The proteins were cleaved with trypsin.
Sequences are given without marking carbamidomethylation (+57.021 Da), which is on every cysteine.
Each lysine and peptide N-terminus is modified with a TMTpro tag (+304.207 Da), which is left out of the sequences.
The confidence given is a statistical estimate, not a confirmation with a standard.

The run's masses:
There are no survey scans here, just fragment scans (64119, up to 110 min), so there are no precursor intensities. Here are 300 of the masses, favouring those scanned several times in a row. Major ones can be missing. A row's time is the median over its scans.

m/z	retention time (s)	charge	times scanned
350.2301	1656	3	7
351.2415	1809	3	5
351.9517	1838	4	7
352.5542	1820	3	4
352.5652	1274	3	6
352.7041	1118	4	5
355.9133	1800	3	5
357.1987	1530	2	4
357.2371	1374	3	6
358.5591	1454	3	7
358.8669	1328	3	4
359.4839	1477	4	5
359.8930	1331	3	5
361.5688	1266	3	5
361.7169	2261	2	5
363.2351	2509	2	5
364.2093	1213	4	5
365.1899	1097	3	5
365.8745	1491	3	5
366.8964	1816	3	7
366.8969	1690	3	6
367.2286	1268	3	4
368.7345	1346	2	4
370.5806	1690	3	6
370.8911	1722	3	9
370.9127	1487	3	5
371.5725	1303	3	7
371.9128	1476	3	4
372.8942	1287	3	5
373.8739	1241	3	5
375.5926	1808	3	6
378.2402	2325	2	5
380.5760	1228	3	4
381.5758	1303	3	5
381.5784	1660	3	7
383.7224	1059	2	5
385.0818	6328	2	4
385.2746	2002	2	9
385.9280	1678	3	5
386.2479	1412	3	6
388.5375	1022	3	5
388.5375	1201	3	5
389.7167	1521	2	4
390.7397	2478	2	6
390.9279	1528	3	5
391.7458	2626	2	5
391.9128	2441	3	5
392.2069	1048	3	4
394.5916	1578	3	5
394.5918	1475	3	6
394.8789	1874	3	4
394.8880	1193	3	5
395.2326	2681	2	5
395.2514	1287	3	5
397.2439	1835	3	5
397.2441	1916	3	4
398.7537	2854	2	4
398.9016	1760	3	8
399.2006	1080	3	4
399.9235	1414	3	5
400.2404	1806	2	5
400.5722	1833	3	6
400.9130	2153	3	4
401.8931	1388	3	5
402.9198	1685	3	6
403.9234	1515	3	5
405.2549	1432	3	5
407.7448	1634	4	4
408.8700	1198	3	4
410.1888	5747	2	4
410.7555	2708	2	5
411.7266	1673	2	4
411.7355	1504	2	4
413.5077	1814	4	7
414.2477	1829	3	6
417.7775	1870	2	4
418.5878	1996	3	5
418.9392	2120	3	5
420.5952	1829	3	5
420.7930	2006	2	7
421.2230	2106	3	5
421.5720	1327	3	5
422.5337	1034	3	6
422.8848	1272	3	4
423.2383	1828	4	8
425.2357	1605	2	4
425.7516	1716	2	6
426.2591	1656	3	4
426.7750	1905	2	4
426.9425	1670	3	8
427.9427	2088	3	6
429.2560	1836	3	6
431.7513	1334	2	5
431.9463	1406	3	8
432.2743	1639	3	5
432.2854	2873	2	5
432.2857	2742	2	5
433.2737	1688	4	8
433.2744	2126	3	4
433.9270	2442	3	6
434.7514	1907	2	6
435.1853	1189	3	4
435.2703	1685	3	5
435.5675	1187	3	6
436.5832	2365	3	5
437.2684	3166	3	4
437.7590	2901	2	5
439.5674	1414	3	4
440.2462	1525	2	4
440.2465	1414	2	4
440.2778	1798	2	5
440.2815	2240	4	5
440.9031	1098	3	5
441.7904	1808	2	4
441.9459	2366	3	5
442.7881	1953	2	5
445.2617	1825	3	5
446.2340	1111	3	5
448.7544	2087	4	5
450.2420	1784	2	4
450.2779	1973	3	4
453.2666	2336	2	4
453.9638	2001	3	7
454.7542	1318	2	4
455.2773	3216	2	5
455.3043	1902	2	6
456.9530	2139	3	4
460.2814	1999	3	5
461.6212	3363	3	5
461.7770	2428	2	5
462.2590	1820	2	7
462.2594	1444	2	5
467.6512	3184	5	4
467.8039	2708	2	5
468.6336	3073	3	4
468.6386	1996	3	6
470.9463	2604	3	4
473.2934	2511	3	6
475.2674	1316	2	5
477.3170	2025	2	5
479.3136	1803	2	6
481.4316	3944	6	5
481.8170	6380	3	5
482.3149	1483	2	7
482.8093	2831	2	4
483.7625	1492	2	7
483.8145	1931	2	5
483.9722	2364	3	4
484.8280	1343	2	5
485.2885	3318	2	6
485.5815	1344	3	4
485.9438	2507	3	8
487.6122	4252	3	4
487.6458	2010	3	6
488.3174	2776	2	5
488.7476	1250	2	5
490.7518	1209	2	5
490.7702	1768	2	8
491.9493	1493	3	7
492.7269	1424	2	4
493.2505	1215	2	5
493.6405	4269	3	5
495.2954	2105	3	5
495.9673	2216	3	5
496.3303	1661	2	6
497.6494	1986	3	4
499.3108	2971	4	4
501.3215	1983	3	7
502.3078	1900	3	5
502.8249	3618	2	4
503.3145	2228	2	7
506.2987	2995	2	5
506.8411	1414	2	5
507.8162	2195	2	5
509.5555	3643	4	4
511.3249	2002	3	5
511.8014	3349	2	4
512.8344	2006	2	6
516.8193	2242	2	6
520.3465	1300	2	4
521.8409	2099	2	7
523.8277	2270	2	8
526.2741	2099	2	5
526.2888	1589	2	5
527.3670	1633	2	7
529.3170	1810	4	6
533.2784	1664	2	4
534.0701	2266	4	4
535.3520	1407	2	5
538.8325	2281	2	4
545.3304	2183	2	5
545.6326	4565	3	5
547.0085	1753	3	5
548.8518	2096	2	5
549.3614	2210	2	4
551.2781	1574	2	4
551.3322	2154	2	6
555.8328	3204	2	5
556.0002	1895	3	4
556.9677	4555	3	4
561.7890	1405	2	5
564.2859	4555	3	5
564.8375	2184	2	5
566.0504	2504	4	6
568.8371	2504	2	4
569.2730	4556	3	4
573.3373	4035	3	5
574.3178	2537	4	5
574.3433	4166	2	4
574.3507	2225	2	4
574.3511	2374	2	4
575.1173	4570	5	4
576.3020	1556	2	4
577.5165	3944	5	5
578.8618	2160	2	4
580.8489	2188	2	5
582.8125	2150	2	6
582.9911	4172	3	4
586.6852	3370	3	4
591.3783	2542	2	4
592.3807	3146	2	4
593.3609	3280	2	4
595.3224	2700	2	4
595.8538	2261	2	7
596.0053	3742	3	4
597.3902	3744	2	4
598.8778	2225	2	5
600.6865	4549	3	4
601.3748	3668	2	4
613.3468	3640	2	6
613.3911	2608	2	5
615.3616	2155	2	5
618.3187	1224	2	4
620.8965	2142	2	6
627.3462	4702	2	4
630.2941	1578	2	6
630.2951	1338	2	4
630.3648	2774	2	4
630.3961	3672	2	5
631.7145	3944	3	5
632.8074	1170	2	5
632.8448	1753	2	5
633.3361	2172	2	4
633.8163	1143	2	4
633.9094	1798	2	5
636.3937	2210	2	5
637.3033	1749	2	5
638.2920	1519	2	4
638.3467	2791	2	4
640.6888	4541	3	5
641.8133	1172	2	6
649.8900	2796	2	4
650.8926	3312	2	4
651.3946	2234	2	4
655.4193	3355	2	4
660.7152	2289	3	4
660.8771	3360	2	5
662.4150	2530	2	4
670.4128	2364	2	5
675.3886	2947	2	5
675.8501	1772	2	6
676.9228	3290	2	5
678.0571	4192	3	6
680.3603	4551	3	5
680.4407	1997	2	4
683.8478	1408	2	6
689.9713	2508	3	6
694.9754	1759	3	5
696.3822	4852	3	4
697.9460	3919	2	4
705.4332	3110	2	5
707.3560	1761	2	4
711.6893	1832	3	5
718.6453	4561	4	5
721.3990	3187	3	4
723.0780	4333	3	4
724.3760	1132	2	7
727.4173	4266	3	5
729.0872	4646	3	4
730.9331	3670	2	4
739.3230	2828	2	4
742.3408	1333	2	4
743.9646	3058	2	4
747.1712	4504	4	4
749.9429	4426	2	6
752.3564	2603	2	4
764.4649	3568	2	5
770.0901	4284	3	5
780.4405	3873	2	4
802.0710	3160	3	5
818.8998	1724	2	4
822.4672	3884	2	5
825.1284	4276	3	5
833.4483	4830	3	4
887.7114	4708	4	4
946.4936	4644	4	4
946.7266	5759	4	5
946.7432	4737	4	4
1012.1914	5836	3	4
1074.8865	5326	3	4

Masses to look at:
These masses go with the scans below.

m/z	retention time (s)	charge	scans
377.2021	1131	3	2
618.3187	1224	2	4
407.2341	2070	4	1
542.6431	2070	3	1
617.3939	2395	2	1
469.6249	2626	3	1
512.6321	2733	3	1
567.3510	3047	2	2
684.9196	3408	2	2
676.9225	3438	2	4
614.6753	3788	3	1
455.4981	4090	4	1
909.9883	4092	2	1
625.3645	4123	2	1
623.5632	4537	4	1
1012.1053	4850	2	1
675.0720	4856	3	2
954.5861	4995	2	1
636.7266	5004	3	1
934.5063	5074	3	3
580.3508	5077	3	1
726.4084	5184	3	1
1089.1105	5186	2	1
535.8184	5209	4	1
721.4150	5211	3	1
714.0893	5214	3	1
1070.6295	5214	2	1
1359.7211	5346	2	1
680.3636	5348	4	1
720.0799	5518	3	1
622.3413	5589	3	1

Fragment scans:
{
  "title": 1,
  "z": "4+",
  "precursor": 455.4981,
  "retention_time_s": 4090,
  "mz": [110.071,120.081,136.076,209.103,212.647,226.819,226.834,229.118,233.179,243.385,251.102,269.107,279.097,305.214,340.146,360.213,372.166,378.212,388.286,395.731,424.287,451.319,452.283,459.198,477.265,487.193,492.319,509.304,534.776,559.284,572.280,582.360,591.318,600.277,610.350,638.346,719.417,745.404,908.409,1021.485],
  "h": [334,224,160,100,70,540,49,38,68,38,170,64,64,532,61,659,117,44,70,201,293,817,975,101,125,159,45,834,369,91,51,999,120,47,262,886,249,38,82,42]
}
Shortlist:
#1 FGELDYAHMK (prob. 0.99)
Fragment annotation:
* 451.319 = y1
* 582.360 = y2
* 719.417 = y3
* 360.213 = y3^2+
* 395.731 = y4^2+
* 477.265 = y5^2+
* 534.776 = y6^2+
* 591.318 = y7^2+
* 452.283 = b1
* 509.304 = b2
* 638.346 = b3
* 424.287 = a1
* 610.350 = a3
* 209.103 = int(AH)
* 229.118 = int(LD)
* 251.102 = int(DY-28)
* 269.107 = int(HM)
* 279.097 = int(DY)
* 340.146 = int(AHM)
* 372.166 = int(YAH)
* 487.193 = int(DYAH)
* 110.071 = imm(H)
* 120.081 = imm(F)
* 136.076 = imm(Y)
* 305.214 = tag ion

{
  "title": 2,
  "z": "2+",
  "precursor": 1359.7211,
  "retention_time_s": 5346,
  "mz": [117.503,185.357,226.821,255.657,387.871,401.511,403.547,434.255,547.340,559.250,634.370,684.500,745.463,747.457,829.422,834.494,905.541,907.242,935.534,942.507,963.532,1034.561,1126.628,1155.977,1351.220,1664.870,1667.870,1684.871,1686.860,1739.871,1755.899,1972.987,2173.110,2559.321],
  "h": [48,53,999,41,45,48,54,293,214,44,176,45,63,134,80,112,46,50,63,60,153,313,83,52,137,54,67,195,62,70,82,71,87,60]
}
Shortlist:
#1 EISLSEAPNFAEAIINNQIQGR (prob. 0.90)
Fragment annotation:
* 829.422 = y7
* 942.507 = y8
* 1126.628 = y10
* 1684.871 = y15
* 1755.899 = y16
* 434.255 = b1
* 547.340 = b2
* 634.370 = b3
* 747.457 = b4
* 834.494 = b5
* 963.532 = b6
* 1034.561 = b7
* 935.534 = a6
* 1351.220 = prec-17^2+
* 559.250 = int(PNFAE)

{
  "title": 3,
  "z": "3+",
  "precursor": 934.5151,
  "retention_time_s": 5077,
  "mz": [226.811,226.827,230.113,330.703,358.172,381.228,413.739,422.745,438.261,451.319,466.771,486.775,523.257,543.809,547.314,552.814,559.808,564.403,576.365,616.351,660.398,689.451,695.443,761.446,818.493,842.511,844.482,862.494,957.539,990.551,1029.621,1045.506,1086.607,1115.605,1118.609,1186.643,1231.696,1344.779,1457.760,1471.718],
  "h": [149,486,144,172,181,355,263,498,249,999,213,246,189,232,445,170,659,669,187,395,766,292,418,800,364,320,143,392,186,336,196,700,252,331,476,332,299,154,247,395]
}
Shortlist:
#1 NQLTTQQLIN(+0.98)GVAGTDFMLK (prob. 0.95)
Fragment annotation:
* 451.319 = y1
* 564.403 = y2
* 695.443 = y3
* 842.511 = y4
* 957.539 = y5
* 1115.605 = y7
* 1186.643 = y8
* 1457.760 = y11
* 547.314 = b2
* 660.398 = b3
* 761.446 = b4
* 862.494 = b5
* 990.551 = b6
* 1118.609 = b7
* 1231.696 = b8
* 1344.779 = b9
* 844.482 = b5-18
* 230.113 = int(TQ)
* 358.172 = int(TQQ)

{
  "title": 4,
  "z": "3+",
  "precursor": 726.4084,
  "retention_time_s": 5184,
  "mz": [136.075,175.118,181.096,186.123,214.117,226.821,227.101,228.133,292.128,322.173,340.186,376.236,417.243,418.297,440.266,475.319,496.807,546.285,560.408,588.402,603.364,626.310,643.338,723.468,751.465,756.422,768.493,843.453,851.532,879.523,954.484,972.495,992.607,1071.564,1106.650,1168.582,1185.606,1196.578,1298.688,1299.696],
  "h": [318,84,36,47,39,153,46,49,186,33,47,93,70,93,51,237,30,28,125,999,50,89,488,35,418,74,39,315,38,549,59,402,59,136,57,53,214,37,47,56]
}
Shortlist:
#1 LGIYQINVESLPELER (prob. 0.99)
Fragment annotation:
* 175.118 = y1
* 417.243 = y3
* 546.285 = y4
* 643.338 = y5
* 322.173 = y5^2+
* 756.422 = y6
* 843.453 = y7
* 972.495 = y8
* 1071.564 = y9
* 1185.606 = y10
* 1298.688 = y11
* 418.297 = b1
* 475.319 = b2
* 588.402 = b3
* 751.465 = b4
* 879.523 = b5
* 992.607 = b6
* 1106.650 = b7
* 626.310 = y5-17
* 954.484 = y8-18
* 1168.582 = y10-17
* 560.408 = a3
* 723.468 = a4
* 851.532 = a5
* 186.123 = int(NV-28)
* 214.117 = int(NV)
* 227.101 = int(PE)
* 228.133 = int(IN)
* 292.128 = int(YQ)
* 340.186 = int(LPE)
* 136.075 = imm(Y)
* 1299.696 = y11 isotope

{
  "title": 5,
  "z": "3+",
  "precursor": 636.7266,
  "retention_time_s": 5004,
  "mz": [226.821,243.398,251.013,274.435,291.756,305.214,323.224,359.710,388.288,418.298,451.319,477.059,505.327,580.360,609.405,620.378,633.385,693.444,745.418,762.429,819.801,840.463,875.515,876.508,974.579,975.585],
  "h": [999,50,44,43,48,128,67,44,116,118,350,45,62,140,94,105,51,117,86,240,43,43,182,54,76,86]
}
Shortlist:
#1 LSQEIVIQLEK (prob. 0.99)
Fragment annotation:
* 451.319 = y1
* 580.360 = y2
* 693.444 = y3
* 418.298 = b1
* 505.327 = b2
* 633.385 = b3
* 762.429 = b4
* 875.515 = b5
* 974.579 = b6
* 305.214 = tag ion
* 975.585 = b6 isotope

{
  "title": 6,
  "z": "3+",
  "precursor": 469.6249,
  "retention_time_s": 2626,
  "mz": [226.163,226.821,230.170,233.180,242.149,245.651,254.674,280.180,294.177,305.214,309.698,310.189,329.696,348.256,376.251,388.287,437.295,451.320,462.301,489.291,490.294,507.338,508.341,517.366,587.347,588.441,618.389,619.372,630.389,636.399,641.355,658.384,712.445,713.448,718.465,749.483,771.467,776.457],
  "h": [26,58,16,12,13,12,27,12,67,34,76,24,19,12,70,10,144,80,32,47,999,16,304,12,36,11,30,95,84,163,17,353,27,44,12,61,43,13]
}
Shortlist:
#1 ANPAIQGK (prob. 0.99)
Fragment annotation:
* 451.320 = y1
* 226.163 = y1^2+
* 508.341 = y2
* 254.674 = y2^2+
* 636.399 = y3
* 749.483 = y4
* 376.251 = b1
* 490.294 = b2
* 587.347 = b3
* 658.384 = b4
* 771.467 = b5
* 618.389 = y3-18
* 619.372 = y3-17
* 310.189 = y3-17^2+
* 641.355 = b4-17
* 348.256 = a1
* 462.301 = a2
* 630.389 = a4
* 242.149 = int(IQ)
* 305.214 = tag ion

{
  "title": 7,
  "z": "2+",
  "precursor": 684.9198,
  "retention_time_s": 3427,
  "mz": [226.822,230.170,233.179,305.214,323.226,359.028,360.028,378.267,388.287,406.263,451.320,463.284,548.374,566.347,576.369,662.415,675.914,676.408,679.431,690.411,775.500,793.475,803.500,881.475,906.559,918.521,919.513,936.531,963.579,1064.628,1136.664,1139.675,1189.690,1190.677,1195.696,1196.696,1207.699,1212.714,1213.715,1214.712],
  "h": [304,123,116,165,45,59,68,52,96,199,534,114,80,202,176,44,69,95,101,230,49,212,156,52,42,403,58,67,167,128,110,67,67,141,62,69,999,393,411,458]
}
Shortlist:
#1 TGLNLDK (prob. 0.95)
Fragment annotation:
* 451.320 = y1
* 566.347 = y2
* 679.431 = y3
* 793.475 = y4
* 906.559 = y5
* 963.579 = y6
* 406.263 = b1
* 463.284 = b2
* 576.369 = b3
* 690.411 = b4
* 803.500 = b5
* 918.521 = b6
* 378.267 = a1
* 548.374 = a3
* 662.415 = a4
* 775.500 = a5
* 675.914 = prec-18^2+
* 676.408 = prec-17^2+
* 305.214 = tag ion

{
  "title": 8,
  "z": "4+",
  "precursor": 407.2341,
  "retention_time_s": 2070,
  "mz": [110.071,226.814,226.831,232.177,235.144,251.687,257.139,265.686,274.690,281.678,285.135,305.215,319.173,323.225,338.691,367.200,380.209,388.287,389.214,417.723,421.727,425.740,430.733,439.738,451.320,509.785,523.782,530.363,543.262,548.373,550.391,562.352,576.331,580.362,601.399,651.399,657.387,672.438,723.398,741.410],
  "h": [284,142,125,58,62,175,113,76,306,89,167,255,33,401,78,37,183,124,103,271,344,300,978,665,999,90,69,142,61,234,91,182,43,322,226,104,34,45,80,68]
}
Shortlist:
#1 HFSTTPAEK (prob. 0.99)
Fragment annotation:
* 451.320 = y1
* 580.362 = y2
* 651.399 = y3
* 338.691 = b3^2+
* 389.214 = b4^2+
* 439.738 = b5^2+
* 523.782 = b7^2+
* 562.352 = y2-18
* 281.678 = y2-18^2+
* 380.209 = b4-18^2+
* 430.733 = b5-18^2+
* 110.071 = imm(H)
* 305.215 = tag ion

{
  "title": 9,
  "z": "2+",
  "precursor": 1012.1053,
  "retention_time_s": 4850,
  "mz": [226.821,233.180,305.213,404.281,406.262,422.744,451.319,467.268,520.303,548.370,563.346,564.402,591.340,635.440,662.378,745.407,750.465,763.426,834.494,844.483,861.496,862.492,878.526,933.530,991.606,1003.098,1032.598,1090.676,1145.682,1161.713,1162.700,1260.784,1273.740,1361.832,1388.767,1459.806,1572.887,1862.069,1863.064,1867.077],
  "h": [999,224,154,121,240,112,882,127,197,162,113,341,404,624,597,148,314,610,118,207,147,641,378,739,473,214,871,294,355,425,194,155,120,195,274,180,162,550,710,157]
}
Shortlist:
#1 TNAATVAVIQDALK (prob. 0.99)
Fragment annotation:
* 451.319 = y1
* 564.402 = y2
* 635.440 = y3
* 750.465 = y4
* 878.526 = y5
* 991.606 = y6
* 1090.676 = y7
* 1161.713 = y8
* 1260.784 = y9
* 1361.832 = y10
* 406.262 = b1
* 520.303 = b2
* 591.340 = b3
* 662.378 = b4
* 763.426 = b5
* 862.492 = b6
* 933.530 = b7
* 1032.598 = b8
* 1145.682 = b9
* 1273.740 = b10
* 1388.767 = b11
* 1459.806 = b12
* 1572.887 = b13
* 861.496 = y5-17
* 745.407 = b5-18
* 844.483 = b6-18
* 563.346 = a3
* 834.494 = a6
* 1003.098 = prec-18^2+
* 305.213 = tag ion

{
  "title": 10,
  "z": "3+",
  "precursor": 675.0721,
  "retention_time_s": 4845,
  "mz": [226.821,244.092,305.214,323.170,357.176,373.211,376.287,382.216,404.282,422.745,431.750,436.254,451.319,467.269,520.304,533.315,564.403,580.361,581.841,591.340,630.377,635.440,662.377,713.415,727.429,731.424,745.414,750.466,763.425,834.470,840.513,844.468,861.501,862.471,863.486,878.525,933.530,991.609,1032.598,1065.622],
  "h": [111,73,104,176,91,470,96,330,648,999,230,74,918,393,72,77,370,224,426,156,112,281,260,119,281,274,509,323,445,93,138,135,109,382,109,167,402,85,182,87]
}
Same neutral mass as scan 9, at another charge and at about the same time. Recurring here: that scan's b7, b8, y1, y2, y3, y4, y5 and y6.
Shortlist:
#1 TNAATVAVIQDALK (prob. 0.99)
Fragment annotation:
* 451.319 = y1
* 564.403 = y2
* 635.440 = y3
* 750.466 = y4
* 878.525 = y5
* 991.609 = y6
* 520.304 = b2
* 591.340 = b3
* 662.377 = b4
* 763.425 = b5
* 933.530 = b7
* 1032.598 = b8
* 861.501 = y5-17
* 745.414 = b5-18
* 244.092 = int(QD)
* 357.176 = int(IQD)
* 305.214 = tag ion
Further peaks fit a co-eluting peptide: VPETMPPQLFEK (3+), giving y2 580.361, b3 630.377, y3 727.429, b4 731.424, y4 840.513, y6 1065.622

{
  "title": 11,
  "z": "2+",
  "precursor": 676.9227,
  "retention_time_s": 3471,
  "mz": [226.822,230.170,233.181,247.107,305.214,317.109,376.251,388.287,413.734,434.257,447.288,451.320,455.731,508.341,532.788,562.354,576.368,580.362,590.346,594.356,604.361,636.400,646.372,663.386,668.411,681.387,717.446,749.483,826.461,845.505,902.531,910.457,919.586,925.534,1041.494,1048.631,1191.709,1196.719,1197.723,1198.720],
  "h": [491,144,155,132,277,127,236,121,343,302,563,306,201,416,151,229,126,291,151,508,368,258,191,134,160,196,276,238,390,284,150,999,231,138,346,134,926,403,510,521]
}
Shortlist:
#1 EGLLQGK (prob. 0.95)
Fragment annotation:
* 451.320 = y1
* 508.341 = y2
* 636.400 = y3
* 749.483 = y4
* 919.586 = y6
* 434.257 = b1
* 604.361 = b3
* 717.446 = b4
* 845.505 = b5
* 902.531 = b6
* 576.368 = a3
* 668.411 = prec-17^2+
* 305.214 = tag ion

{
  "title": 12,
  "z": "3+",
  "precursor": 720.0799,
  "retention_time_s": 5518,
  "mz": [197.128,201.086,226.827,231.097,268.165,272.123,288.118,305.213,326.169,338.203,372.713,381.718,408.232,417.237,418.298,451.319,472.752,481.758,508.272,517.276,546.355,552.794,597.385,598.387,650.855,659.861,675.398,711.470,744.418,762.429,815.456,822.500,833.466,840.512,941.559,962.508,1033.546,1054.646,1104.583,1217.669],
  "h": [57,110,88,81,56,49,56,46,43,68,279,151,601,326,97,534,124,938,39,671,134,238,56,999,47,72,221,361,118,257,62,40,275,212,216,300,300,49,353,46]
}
Shortlist:
#1 LQESAEAALTEIFK (prob. 0.99)
Fragment annotation:
* 451.319 = y1
* 598.387 = y2
* 711.470 = y3
* 840.512 = y4
* 941.559 = y5
* 1054.646 = y6
* 418.298 = b1
* 546.355 = b2
* 675.398 = b3
* 762.429 = b4
* 833.466 = b5
* 962.508 = b6
* 1033.546 = b7
* 1104.583 = b8
* 1217.669 = b9
* 822.500 = y4-18
* 744.418 = b4-18
* 815.456 = b5-18
* 201.086 = int(AE)
* 231.097 = int(TE)
* 272.123 = int(AEA)
* 288.118 = int(ESA)
* 305.213 = tag ion

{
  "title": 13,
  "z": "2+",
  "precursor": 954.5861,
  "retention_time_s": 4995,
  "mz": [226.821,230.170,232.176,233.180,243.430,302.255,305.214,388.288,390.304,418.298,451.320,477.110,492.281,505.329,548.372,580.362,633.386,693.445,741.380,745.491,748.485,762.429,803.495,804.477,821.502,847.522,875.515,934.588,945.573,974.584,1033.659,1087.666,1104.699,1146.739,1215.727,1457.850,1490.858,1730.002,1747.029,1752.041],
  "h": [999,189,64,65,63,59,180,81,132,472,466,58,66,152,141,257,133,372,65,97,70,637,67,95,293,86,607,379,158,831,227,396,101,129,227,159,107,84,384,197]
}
Same neutral mass as scan 5, in a different charge state and at about the same time. Recurring here: that scan's b2, b3, b4, b5, b6, y1, y2 and y3.
Shortlist:
#1 LSQEIVIQLEK (prob. 0.99)
Fragment annotation:
* 451.320 = y1
* 580.362 = y2
* 693.445 = y3
* 821.502 = y4
* 934.588 = y5
* 1033.659 = y6
* 1146.739 = y7
* 1490.858 = y10
* 418.298 = b1
* 505.329 = b2
* 633.386 = b3
* 762.429 = b4
* 875.515 = b5
* 974.584 = b6
* 1087.666 = b7
* 1215.727 = b8
* 1457.850 = b10
* 803.495 = y4-18
* 804.477 = y4-17
* 390.304 = a1
* 847.522 = a5
* 945.573 = prec-18^2+
* 305.214 = tag ion

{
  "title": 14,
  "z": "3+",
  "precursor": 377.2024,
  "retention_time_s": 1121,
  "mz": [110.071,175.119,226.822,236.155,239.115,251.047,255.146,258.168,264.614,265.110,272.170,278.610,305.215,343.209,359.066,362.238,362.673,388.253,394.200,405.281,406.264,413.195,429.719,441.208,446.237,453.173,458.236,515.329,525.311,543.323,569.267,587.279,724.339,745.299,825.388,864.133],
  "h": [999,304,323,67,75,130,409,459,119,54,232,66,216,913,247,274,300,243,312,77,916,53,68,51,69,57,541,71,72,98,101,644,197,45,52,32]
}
Shortlist:
#1 THEDAPR (prob. 0.99)
Fragment annotation:
* 175.119 = y1
* 272.170 = y2
* 343.209 = y3
* 458.236 = y4
* 587.279 = y5
* 724.339 = y6
* 362.673 = y6^2+
* 406.264 = b1
* 543.323 = b2
* 394.200 = b4^2+
* 429.719 = b5^2+
* 255.146 = y2-17
* 441.208 = y4-17
* 569.267 = y5-18
* 525.311 = b2-18
* 515.329 = a2
* 453.173 = int(HEDA)
* 110.071 = imm(H)
* 305.215 = tag ion

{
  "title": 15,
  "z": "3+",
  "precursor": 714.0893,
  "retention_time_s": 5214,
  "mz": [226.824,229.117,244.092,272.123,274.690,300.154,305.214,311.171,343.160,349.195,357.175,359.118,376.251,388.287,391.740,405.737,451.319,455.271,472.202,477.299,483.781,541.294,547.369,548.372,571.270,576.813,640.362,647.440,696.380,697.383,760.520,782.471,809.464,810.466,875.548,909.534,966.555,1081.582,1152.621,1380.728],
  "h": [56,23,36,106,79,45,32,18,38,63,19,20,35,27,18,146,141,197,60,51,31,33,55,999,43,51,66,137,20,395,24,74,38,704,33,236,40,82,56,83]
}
Shortlist:
#1 ATYGIVGDALDIVPK (prob. 0.99)
Fragment annotation:
* 451.319 = y1
* 548.372 = y2
* 274.690 = y2^2+
* 647.440 = y3
* 760.520 = y4
* 875.548 = y5
* 376.251 = b1
* 477.299 = b2
* 640.362 = b3
* 697.383 = b4
* 810.466 = b5
* 909.534 = b6
* 966.555 = b7
* 1081.582 = b8
* 1152.621 = b9
* 1380.728 = b11
* 782.471 = a5
* 229.117 = int(LD)
* 244.092 = int(GDA)
* 272.123 = int(VGD)
* 300.154 = int(DAL)
* 343.160 = int(VGDA)
* 357.175 = int(GDAL)
* 305.214 = tag ion

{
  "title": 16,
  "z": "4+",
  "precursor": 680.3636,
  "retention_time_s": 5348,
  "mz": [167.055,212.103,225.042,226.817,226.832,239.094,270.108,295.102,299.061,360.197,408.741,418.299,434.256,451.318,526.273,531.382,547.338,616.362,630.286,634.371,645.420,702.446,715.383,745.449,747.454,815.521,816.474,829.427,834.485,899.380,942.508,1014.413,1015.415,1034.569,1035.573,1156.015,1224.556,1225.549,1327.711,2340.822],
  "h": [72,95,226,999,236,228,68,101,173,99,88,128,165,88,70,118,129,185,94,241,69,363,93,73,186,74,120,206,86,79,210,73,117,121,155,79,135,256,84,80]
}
Same neutral mass as scan 2, at another charge and at about the same time. Recurring here: scan 2's b1, b2, b3, b4, b5, b7, y7 and y8.
Shortlist:
#1 EISLSEAPNFAEAIINNQIQGR (prob. 0.90)
Fragment annotation:
* 360.197 = y3
* 715.383 = y6
* 829.427 = y7
* 942.508 = y8
* 434.256 = b1
* 547.338 = b2
* 634.371 = b3
* 747.454 = b4
* 834.485 = b5
* 1034.569 = b7
* 616.362 = b3-18
* 816.474 = b5-18
* 630.286 = int(PNFAEA)
* 1035.573 = b7 isotope
Further peaks fit a co-eluting peptide: LLNGIPIDEEDFFGR (3+), giving y4 526.273, b2 531.382, b3 645.420, b4 702.446, y7 899.380, y8 1014.413, y10 1224.556

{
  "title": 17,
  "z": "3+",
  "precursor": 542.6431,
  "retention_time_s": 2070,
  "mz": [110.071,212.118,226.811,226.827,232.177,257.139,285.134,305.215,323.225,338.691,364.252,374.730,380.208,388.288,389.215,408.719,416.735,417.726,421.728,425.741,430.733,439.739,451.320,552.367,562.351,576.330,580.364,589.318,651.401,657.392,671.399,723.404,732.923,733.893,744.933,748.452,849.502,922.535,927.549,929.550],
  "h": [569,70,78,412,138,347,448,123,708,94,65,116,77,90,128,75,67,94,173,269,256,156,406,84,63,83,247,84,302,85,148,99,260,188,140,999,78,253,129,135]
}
The same neutral mass as scan 8, at another charge and at about the same time. Shared peaks include that scan's b3^2+, b4^2+, b5^2+, y1, y2 and y3.
Shortlist:
#1 HFSTTPAEK (prob. 0.99)
Fragment annotation:
* 451.320 = y1
* 580.364 = y2
* 651.401 = y3
* 748.452 = y4
* 374.730 = y4^2+
* 849.502 = y5
* 338.691 = b3^2+
* 389.215 = b4^2+
* 439.739 = b5^2+
* 562.351 = y2-18
* 380.208 = b4-18^2+
* 430.733 = b5-18^2+
* 110.071 = imm(H)
* 305.215 = tag ion

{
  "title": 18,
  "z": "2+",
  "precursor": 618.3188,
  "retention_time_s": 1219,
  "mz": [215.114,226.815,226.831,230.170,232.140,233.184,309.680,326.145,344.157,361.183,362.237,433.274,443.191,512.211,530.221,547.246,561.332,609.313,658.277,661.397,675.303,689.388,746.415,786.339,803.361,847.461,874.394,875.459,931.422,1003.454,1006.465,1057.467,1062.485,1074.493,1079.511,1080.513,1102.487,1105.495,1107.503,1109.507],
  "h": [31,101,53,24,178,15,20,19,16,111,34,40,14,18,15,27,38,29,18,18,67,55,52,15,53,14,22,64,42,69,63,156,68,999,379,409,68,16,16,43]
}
Shortlist:
#1 GAQGAGEEGR (prob. 0.99)
Fragment annotation:
* 232.140 = y2
* 361.183 = y3
* 547.246 = y5
* 675.303 = y7
* 803.361 = y8
* 874.394 = y9
* 362.237 = b1
* 433.274 = b2
* 561.332 = b3
* 689.388 = b5
* 746.415 = b6
* 875.459 = b7
* 215.114 = y2-17
* 344.157 = y3-17
* 530.221 = y5-17
* 658.277 = y7-17
* 786.339 = y8-17
* 661.397 = a5
* 847.461 = a7
* 609.313 = prec-18^2+

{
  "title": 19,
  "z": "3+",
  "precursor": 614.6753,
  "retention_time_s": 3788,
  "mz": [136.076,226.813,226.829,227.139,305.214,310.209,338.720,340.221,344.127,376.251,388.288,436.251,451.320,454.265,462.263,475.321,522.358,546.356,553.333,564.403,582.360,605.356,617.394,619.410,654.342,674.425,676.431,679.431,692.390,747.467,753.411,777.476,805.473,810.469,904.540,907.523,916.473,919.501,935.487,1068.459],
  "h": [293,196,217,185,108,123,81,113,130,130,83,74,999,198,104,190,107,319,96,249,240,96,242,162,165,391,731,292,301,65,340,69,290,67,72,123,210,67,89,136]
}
Shortlist:
#1 AVAAGM(+15.99)NPMDLK (prob. 0.98)
Fragment annotation:
* 451.320 = y1
* 564.403 = y2
* 679.431 = y3
* 340.221 = y3^2+
* 810.469 = y4
* 907.523 = y5
* 454.265 = y5^2+
* 376.251 = b1
* 475.321 = b2
* 546.356 = b3
* 617.394 = b4
* 935.487 = b7
* 344.127 = int(PMD)
* 305.214 = tag ion

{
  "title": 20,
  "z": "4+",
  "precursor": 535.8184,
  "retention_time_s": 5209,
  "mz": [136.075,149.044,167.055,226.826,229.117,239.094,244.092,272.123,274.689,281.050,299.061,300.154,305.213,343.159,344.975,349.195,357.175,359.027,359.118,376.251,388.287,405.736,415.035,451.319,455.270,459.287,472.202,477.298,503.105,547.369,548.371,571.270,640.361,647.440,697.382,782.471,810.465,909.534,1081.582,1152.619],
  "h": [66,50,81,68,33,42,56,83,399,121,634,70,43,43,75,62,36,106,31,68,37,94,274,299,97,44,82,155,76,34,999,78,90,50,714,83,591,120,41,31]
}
Same neutral mass as scan 15, in a different charge state and at about the same time. Shared peaks include that scan's b5, b6, b8, b9, y1, y2, y2^2+ and y3.
Shortlist:
#1 ATYGIVGDALDIVPK (prob. 0.99)
Fragment annotation:
* 451.319 = y1
* 548.371 = y2
* 274.689 = y2^2+
* 647.440 = y3
* 376.251 = b1
* 477.298 = b2
* 640.361 = b3
* 697.382 = b4
* 810.465 = b5
* 909.534 = b6
* 1081.582 = b8
* 1152.619 = b9
* 459.287 = b2-18
* 782.471 = a5
* 229.117 = int(LD)
* 244.092 = int(GDA)
* 272.123 = int(VGD)
* 300.154 = int(DAL)
* 343.159 = int(VGDA)
* 357.175 = int(GDAL)
* 136.075 = imm(Y)
* 305.213 = tag ion

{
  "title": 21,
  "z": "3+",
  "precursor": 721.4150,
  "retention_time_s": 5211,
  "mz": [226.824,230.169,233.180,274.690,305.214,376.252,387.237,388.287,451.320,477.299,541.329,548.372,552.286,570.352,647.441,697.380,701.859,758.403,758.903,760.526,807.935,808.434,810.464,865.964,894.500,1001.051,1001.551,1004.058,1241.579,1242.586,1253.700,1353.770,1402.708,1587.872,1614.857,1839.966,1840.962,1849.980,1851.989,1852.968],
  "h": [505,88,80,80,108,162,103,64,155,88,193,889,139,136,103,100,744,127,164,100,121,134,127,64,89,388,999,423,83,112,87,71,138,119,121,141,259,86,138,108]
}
Compared with scan 15, this peptide measures about 21.98 Da heavier. Shared peaks include that scan's b2, b4, b5, y1, y2, y2^2+, y3 and y4. Shifted by that mass: scan 15's b11 to 1402.708.
Shortlist:
#1 ATYGIVGDALDIVPK with a sodium ion in place of a proton (+21.982 Da) (unlocalised) (prob. 0.90)
Fragment annotation:
* 451.320 = y1
* 548.372 = y2
* 274.690 = y2^2+
* 647.441 = y3
* 760.526 = y4
* 1253.700 = y9
* 376.252 = b1
* 477.299 = b2
* 697.380 = b4
* 810.464 = b5
* 1402.708 = b11
* 1614.857 = b13
* 305.214 = tag ion

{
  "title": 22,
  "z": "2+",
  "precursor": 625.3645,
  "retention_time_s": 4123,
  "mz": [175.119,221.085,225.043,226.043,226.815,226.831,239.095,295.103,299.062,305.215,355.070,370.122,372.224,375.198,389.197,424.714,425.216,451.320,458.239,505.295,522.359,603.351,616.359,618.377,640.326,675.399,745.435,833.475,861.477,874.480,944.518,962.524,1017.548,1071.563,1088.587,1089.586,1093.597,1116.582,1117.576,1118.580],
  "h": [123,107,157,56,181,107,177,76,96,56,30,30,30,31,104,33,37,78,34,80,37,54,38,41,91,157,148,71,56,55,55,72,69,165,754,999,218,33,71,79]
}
Shortlist:
#1 AELGWTIR (prob. 0.99)
Fragment annotation:
* 175.119 = y1
* 745.435 = y6
* 874.480 = y7
* 505.295 = b2
* 618.377 = b3
* 675.399 = b4
* 861.477 = b5
* 962.524 = b6
* 372.224 = y3-17
* 944.518 = b6-18
* 616.359 = prec-18^2+
* 305.215 = tag ion

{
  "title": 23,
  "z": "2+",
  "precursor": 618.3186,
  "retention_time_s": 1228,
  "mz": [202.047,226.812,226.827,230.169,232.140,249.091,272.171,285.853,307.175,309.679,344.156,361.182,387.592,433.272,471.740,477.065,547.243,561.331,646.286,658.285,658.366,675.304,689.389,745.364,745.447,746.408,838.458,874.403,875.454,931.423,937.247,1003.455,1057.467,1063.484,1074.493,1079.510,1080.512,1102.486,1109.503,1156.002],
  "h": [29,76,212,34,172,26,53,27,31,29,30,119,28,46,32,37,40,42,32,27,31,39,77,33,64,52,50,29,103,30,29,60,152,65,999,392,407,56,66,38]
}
Same precursor as scan 18 and at about the same time. Shared peaks include that scan's b5, b6, b7, y2, y3, y5, y7 and y9.
Shortlist:
#1 GAQGAGEEGR (prob. 0.99)
Fragment annotation:
* 232.140 = y2
* 361.182 = y3
* 547.243 = y5
* 675.304 = y7
* 874.403 = y9
* 433.272 = b2
* 561.331 = b3
* 689.389 = b5
* 746.408 = b6
* 875.454 = b7
* 344.156 = y3-17

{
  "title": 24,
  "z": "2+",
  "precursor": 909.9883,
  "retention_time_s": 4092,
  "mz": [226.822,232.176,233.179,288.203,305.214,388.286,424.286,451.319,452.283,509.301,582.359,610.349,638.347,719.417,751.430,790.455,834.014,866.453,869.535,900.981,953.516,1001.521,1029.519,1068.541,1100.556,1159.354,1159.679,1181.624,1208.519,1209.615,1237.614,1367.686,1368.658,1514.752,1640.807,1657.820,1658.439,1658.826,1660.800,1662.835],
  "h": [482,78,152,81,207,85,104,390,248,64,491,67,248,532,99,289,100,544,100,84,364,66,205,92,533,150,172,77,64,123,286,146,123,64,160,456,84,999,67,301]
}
The same neutral mass as scan 1, in a different charge state and at about the same time. Recurring here: that scan's b1, b2, b3, y1, y2 and y3.
Shortlist:
#1 FGELDYAHMK (prob. 0.99)
Fragment annotation:
* 451.319 = y1
* 582.359 = y2
* 719.417 = y3
* 790.455 = y4
* 953.516 = y5
* 1068.541 = y6
* 1181.624 = y7
* 1367.686 = y9
* 452.283 = b1
* 509.301 = b2
* 638.347 = b3
* 751.430 = b4
* 866.453 = b5
* 1029.519 = b6
* 1100.556 = b7
* 1237.614 = b8
* 1368.658 = b9
* 424.286 = a1
* 610.349 = a3
* 1001.521 = a6
* 1209.615 = a8
* 900.981 = prec-18^2+
* 305.214 = tag ion

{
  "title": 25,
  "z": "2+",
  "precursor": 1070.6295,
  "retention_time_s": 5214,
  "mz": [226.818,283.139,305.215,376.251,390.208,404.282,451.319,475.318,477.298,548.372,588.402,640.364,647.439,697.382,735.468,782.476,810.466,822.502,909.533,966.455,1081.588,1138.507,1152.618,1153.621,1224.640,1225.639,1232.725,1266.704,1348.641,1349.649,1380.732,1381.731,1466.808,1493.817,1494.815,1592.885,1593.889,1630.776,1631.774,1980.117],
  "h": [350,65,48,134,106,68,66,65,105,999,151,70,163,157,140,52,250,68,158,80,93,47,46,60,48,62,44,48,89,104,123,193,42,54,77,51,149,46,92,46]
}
Same neutral mass as scan 20, at another charge and at about the same time. The peaks in common include scan 20's b4, b5, b6, b8, b9, y1, y2 and y3.
Shortlist:
#1 ATYGIVGDALDIVPK (prob. 0.99)
Fragment annotation:
* 451.319 = y1
* 548.372 = y2
* 647.439 = y3
* 376.251 = b1
* 477.298 = b2
* 640.364 = b3
* 697.382 = b4
* 810.466 = b5
* 909.533 = b6
* 1081.588 = b8
* 1152.618 = b9
* 1380.732 = b11
* 1493.817 = b12
* 1592.885 = b13
* 782.476 = a5
* 305.215 = tag ion
* 1153.621 = b9 isotope
* 1381.731 = b11 isotope
* 1494.815 = b12 isotope
Further peaks fit a co-eluting peptide: VALFSTGDELQLPGQPLGDGQIYDTNR (3+), giving y3 390.208, b2 475.318, b3 588.402, b4 735.468, b5 822.502, y10 1138.507, b9 1224.640, y12 1348.641, y15 1630.776

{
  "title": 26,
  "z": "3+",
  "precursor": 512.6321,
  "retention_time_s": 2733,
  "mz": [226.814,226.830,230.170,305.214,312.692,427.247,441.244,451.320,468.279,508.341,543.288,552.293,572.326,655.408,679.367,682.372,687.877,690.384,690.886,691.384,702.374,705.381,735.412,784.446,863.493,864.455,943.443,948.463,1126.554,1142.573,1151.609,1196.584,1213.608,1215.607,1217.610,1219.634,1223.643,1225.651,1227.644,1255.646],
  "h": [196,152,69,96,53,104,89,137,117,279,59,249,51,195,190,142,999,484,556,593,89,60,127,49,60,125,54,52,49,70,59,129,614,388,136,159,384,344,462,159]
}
Shortlist:
#1 YRQEFGK (prob. 0.90)
Fragment annotation:
* 451.320 = y1
* 508.341 = y2
* 655.408 = y3
* 784.446 = y4
* 468.279 = b1
* 312.692 = b2^2+
* 441.244 = b4^2+
* 543.288 = b6^2+
* 735.412 = b3-17
* 864.455 = b4-17
* 305.214 = tag ion

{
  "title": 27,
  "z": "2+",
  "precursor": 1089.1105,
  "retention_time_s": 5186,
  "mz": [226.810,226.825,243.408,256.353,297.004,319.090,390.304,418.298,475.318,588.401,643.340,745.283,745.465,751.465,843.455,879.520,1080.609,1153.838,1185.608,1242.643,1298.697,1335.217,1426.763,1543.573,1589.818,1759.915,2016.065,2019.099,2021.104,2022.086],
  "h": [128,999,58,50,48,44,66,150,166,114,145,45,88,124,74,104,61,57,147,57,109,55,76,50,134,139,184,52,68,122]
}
The same neutral mass as scan 4, at another charge and at about the same time. Shared peaks include that scan's b2, b3, b4, b5, y5, y7, y10 and y11.
Shortlist:
#1 LGIYQINVESLPELER (prob. 0.99)
Fragment annotation:
* 643.340 = y5
* 843.455 = y7
* 1185.608 = y10
* 1298.697 = y11
* 1426.763 = y12
* 1589.818 = y13
* 1759.915 = y15
* 418.298 = b1
* 475.318 = b2
* 588.401 = b3
* 751.465 = b4
* 879.520 = b5
* 390.304 = a1

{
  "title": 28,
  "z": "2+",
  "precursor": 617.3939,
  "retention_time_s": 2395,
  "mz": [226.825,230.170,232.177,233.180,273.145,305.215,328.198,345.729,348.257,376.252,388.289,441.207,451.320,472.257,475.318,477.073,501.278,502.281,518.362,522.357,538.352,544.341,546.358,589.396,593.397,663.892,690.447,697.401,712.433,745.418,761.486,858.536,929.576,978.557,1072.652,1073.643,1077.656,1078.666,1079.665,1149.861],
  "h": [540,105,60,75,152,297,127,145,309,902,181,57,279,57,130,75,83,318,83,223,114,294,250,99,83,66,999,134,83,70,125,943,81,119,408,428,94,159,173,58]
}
Shortlist:
#1 APAPAAK (prob. 0.95)
Fragment annotation:
* 451.320 = y1
* 522.357 = y2
* 593.397 = y3
* 690.447 = y4
* 345.729 = y4^2+
* 761.486 = y5
* 858.536 = y6
* 376.252 = b1
* 544.341 = b3
* 712.433 = b5
* 348.257 = a1
* 305.215 = tag ion

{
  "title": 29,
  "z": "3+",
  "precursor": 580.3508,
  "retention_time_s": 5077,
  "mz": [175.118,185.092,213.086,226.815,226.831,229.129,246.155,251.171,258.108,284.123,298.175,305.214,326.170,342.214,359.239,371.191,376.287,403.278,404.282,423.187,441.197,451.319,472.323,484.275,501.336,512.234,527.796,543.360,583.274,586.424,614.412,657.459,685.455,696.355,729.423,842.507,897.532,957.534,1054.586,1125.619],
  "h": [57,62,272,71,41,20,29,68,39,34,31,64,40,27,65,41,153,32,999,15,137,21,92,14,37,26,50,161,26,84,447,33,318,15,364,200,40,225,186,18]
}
Shortlist:
#1 VPLAPDIDAAIIAR (prob. 0.99)
Fragment annotation:
* 175.118 = y1
* 246.155 = y2
* 359.239 = y3
* 472.323 = y4
* 543.360 = y5
* 729.423 = y7
* 842.507 = y8
* 957.534 = y9
* 1054.586 = y10
* 527.796 = y10^2+
* 1125.619 = y11
* 404.282 = b1
* 501.336 = b2
* 614.412 = b3
* 685.455 = b4
* 897.532 = b6
* 229.129 = y2-17
* 342.214 = y3-17
* 376.287 = a1
* 586.424 = a3
* 657.459 = a4
* 185.092 = int(PD-28)
* 213.086 = int(PD)
* 258.108 = int(DAA)
* 284.123 = int(APD)
* 326.170 = int(PDI)
* 371.191 = int(IDAA)
* 441.197 = int(PDID)
* 512.234 = int(PDIDA)
* 583.274 = int(PDIDAA)
* 305.214 = tag ion

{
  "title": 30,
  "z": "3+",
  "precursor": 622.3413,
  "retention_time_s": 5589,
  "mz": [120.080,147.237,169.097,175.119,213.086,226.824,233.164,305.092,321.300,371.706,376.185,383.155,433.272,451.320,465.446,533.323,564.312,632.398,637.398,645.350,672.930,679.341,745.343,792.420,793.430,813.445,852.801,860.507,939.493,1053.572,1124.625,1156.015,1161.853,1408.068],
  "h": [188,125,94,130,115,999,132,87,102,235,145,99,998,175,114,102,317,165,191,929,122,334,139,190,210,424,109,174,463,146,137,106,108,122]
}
Shortlist:
#1 QPDPAIFLDFLER (prob. 0.99)
Fragment annotation:
* 175.119 = y1
* 564.312 = y4
* 679.341 = y5
* 792.420 = y6
* 939.493 = y7
* 433.272 = b1
* 645.350 = b3
* 813.445 = b5
* 169.097 = int(PA)
* 213.086 = int(PD)
* 376.185 = int(FLD)
* 120.080 = imm(F)

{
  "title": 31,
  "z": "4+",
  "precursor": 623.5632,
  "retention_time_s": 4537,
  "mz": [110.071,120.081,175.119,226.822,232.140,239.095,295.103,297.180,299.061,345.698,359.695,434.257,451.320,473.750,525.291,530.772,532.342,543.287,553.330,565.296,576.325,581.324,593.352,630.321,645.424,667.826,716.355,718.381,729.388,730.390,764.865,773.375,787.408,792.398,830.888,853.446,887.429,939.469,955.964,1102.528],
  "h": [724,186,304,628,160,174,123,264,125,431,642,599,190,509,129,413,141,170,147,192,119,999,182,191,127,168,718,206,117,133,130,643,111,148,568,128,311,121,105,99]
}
Shortlist:
#1 EFHLDNPSQYFTDYVRR (prob. 0.99)
Fragment annotation:
* 175.119 = y1
* 593.352 = y4
* 297.180 = y4^2+
* 667.826 = y10^2+
* 716.355 = y11^2+
* 773.375 = y12^2+
* 830.888 = y13^2+
* 887.429 = y14^2+
* 955.964 = y15^2+
* 434.257 = b1
* 581.324 = b2
* 718.381 = b3
* 359.695 = b3^2+
* 473.750 = b5^2+
* 530.772 = b6^2+
* 576.325 = y4-17
* 792.398 = y6-17
* 939.469 = y7-17
* 1102.528 = y8-17
* 764.865 = y12-17^2+
* 553.330 = a2
* 110.071 = imm(H)
* 120.081 = imm(F)

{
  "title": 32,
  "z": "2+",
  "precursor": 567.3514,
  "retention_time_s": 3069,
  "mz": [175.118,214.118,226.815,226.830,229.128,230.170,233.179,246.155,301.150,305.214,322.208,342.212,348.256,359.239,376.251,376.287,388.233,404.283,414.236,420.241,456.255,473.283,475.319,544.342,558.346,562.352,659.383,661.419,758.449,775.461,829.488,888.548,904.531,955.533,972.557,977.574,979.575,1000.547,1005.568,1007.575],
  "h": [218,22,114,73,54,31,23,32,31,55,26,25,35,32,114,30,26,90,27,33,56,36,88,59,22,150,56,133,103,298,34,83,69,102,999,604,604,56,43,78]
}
Shortlist:
#1 AVSVNLAR (prob. 0.99)
Fragment annotation:
* 175.118 = y1
* 246.155 = y2
* 359.239 = y3
* 473.283 = y4
* 659.383 = y6
* 758.449 = y7
* 376.251 = b1
* 475.319 = b2
* 562.352 = b3
* 661.419 = b4
* 775.461 = b5
* 888.548 = b6
* 229.128 = y2-17
* 342.212 = y3-17
* 456.255 = y4-17
* 544.342 = b3-18
* 348.256 = a1
* 558.346 = prec-18^2+
* 301.150 = int(SVN)
* 414.236 = int(SVNL)
* 305.214 = tag ion

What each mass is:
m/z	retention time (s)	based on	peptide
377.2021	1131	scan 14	THEDAPR
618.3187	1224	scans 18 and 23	GAQGAGEEGR
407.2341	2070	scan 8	HFSTTPAEK
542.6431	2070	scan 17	HFSTTPAEK
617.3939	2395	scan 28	APAPAAK
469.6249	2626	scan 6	ANPAIQGK
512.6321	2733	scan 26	YRQEFGK
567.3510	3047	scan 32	AVSVNLAR
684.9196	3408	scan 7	TGLNLDK
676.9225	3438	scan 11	EGLLQGK
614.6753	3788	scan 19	AVAAGM(+15.99)NPMDLK
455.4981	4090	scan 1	FGELDYAHMK
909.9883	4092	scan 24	FGELDYAHMK
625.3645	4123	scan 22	AELGWTIR
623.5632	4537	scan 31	EFHLDNPSQYFTDYVRR
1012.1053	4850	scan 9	TNAATVAVIQDALK
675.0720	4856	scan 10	TNAATVAVIQDALK
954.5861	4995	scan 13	LSQEIVIQLEK
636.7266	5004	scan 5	LSQEIVIQLEK
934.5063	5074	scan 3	NQLTTQQLIN(+0.98)GVAGTDFMLK
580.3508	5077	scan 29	VPLAPDIDAAIIAR
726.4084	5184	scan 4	LGIYQINVESLPELER
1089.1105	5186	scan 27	LGIYQINVESLPELER
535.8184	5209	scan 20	ATYGIVGDALDIVPK
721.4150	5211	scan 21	ATYGIVGDALDIVPK with a sodium ion in place of a proton (+21.982 Da) (unlocalised)
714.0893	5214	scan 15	ATYGIVGDALDIVPK
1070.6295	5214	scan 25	ATYGIVGDALDIVPK
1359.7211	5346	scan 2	EISLSEAPNFAEAIINNQIQGR
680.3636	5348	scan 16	EISLSEAPNFAEAIINNQIQGR
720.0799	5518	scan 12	LQESAEAALTEIFK
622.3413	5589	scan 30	QPDPAIFLDFLER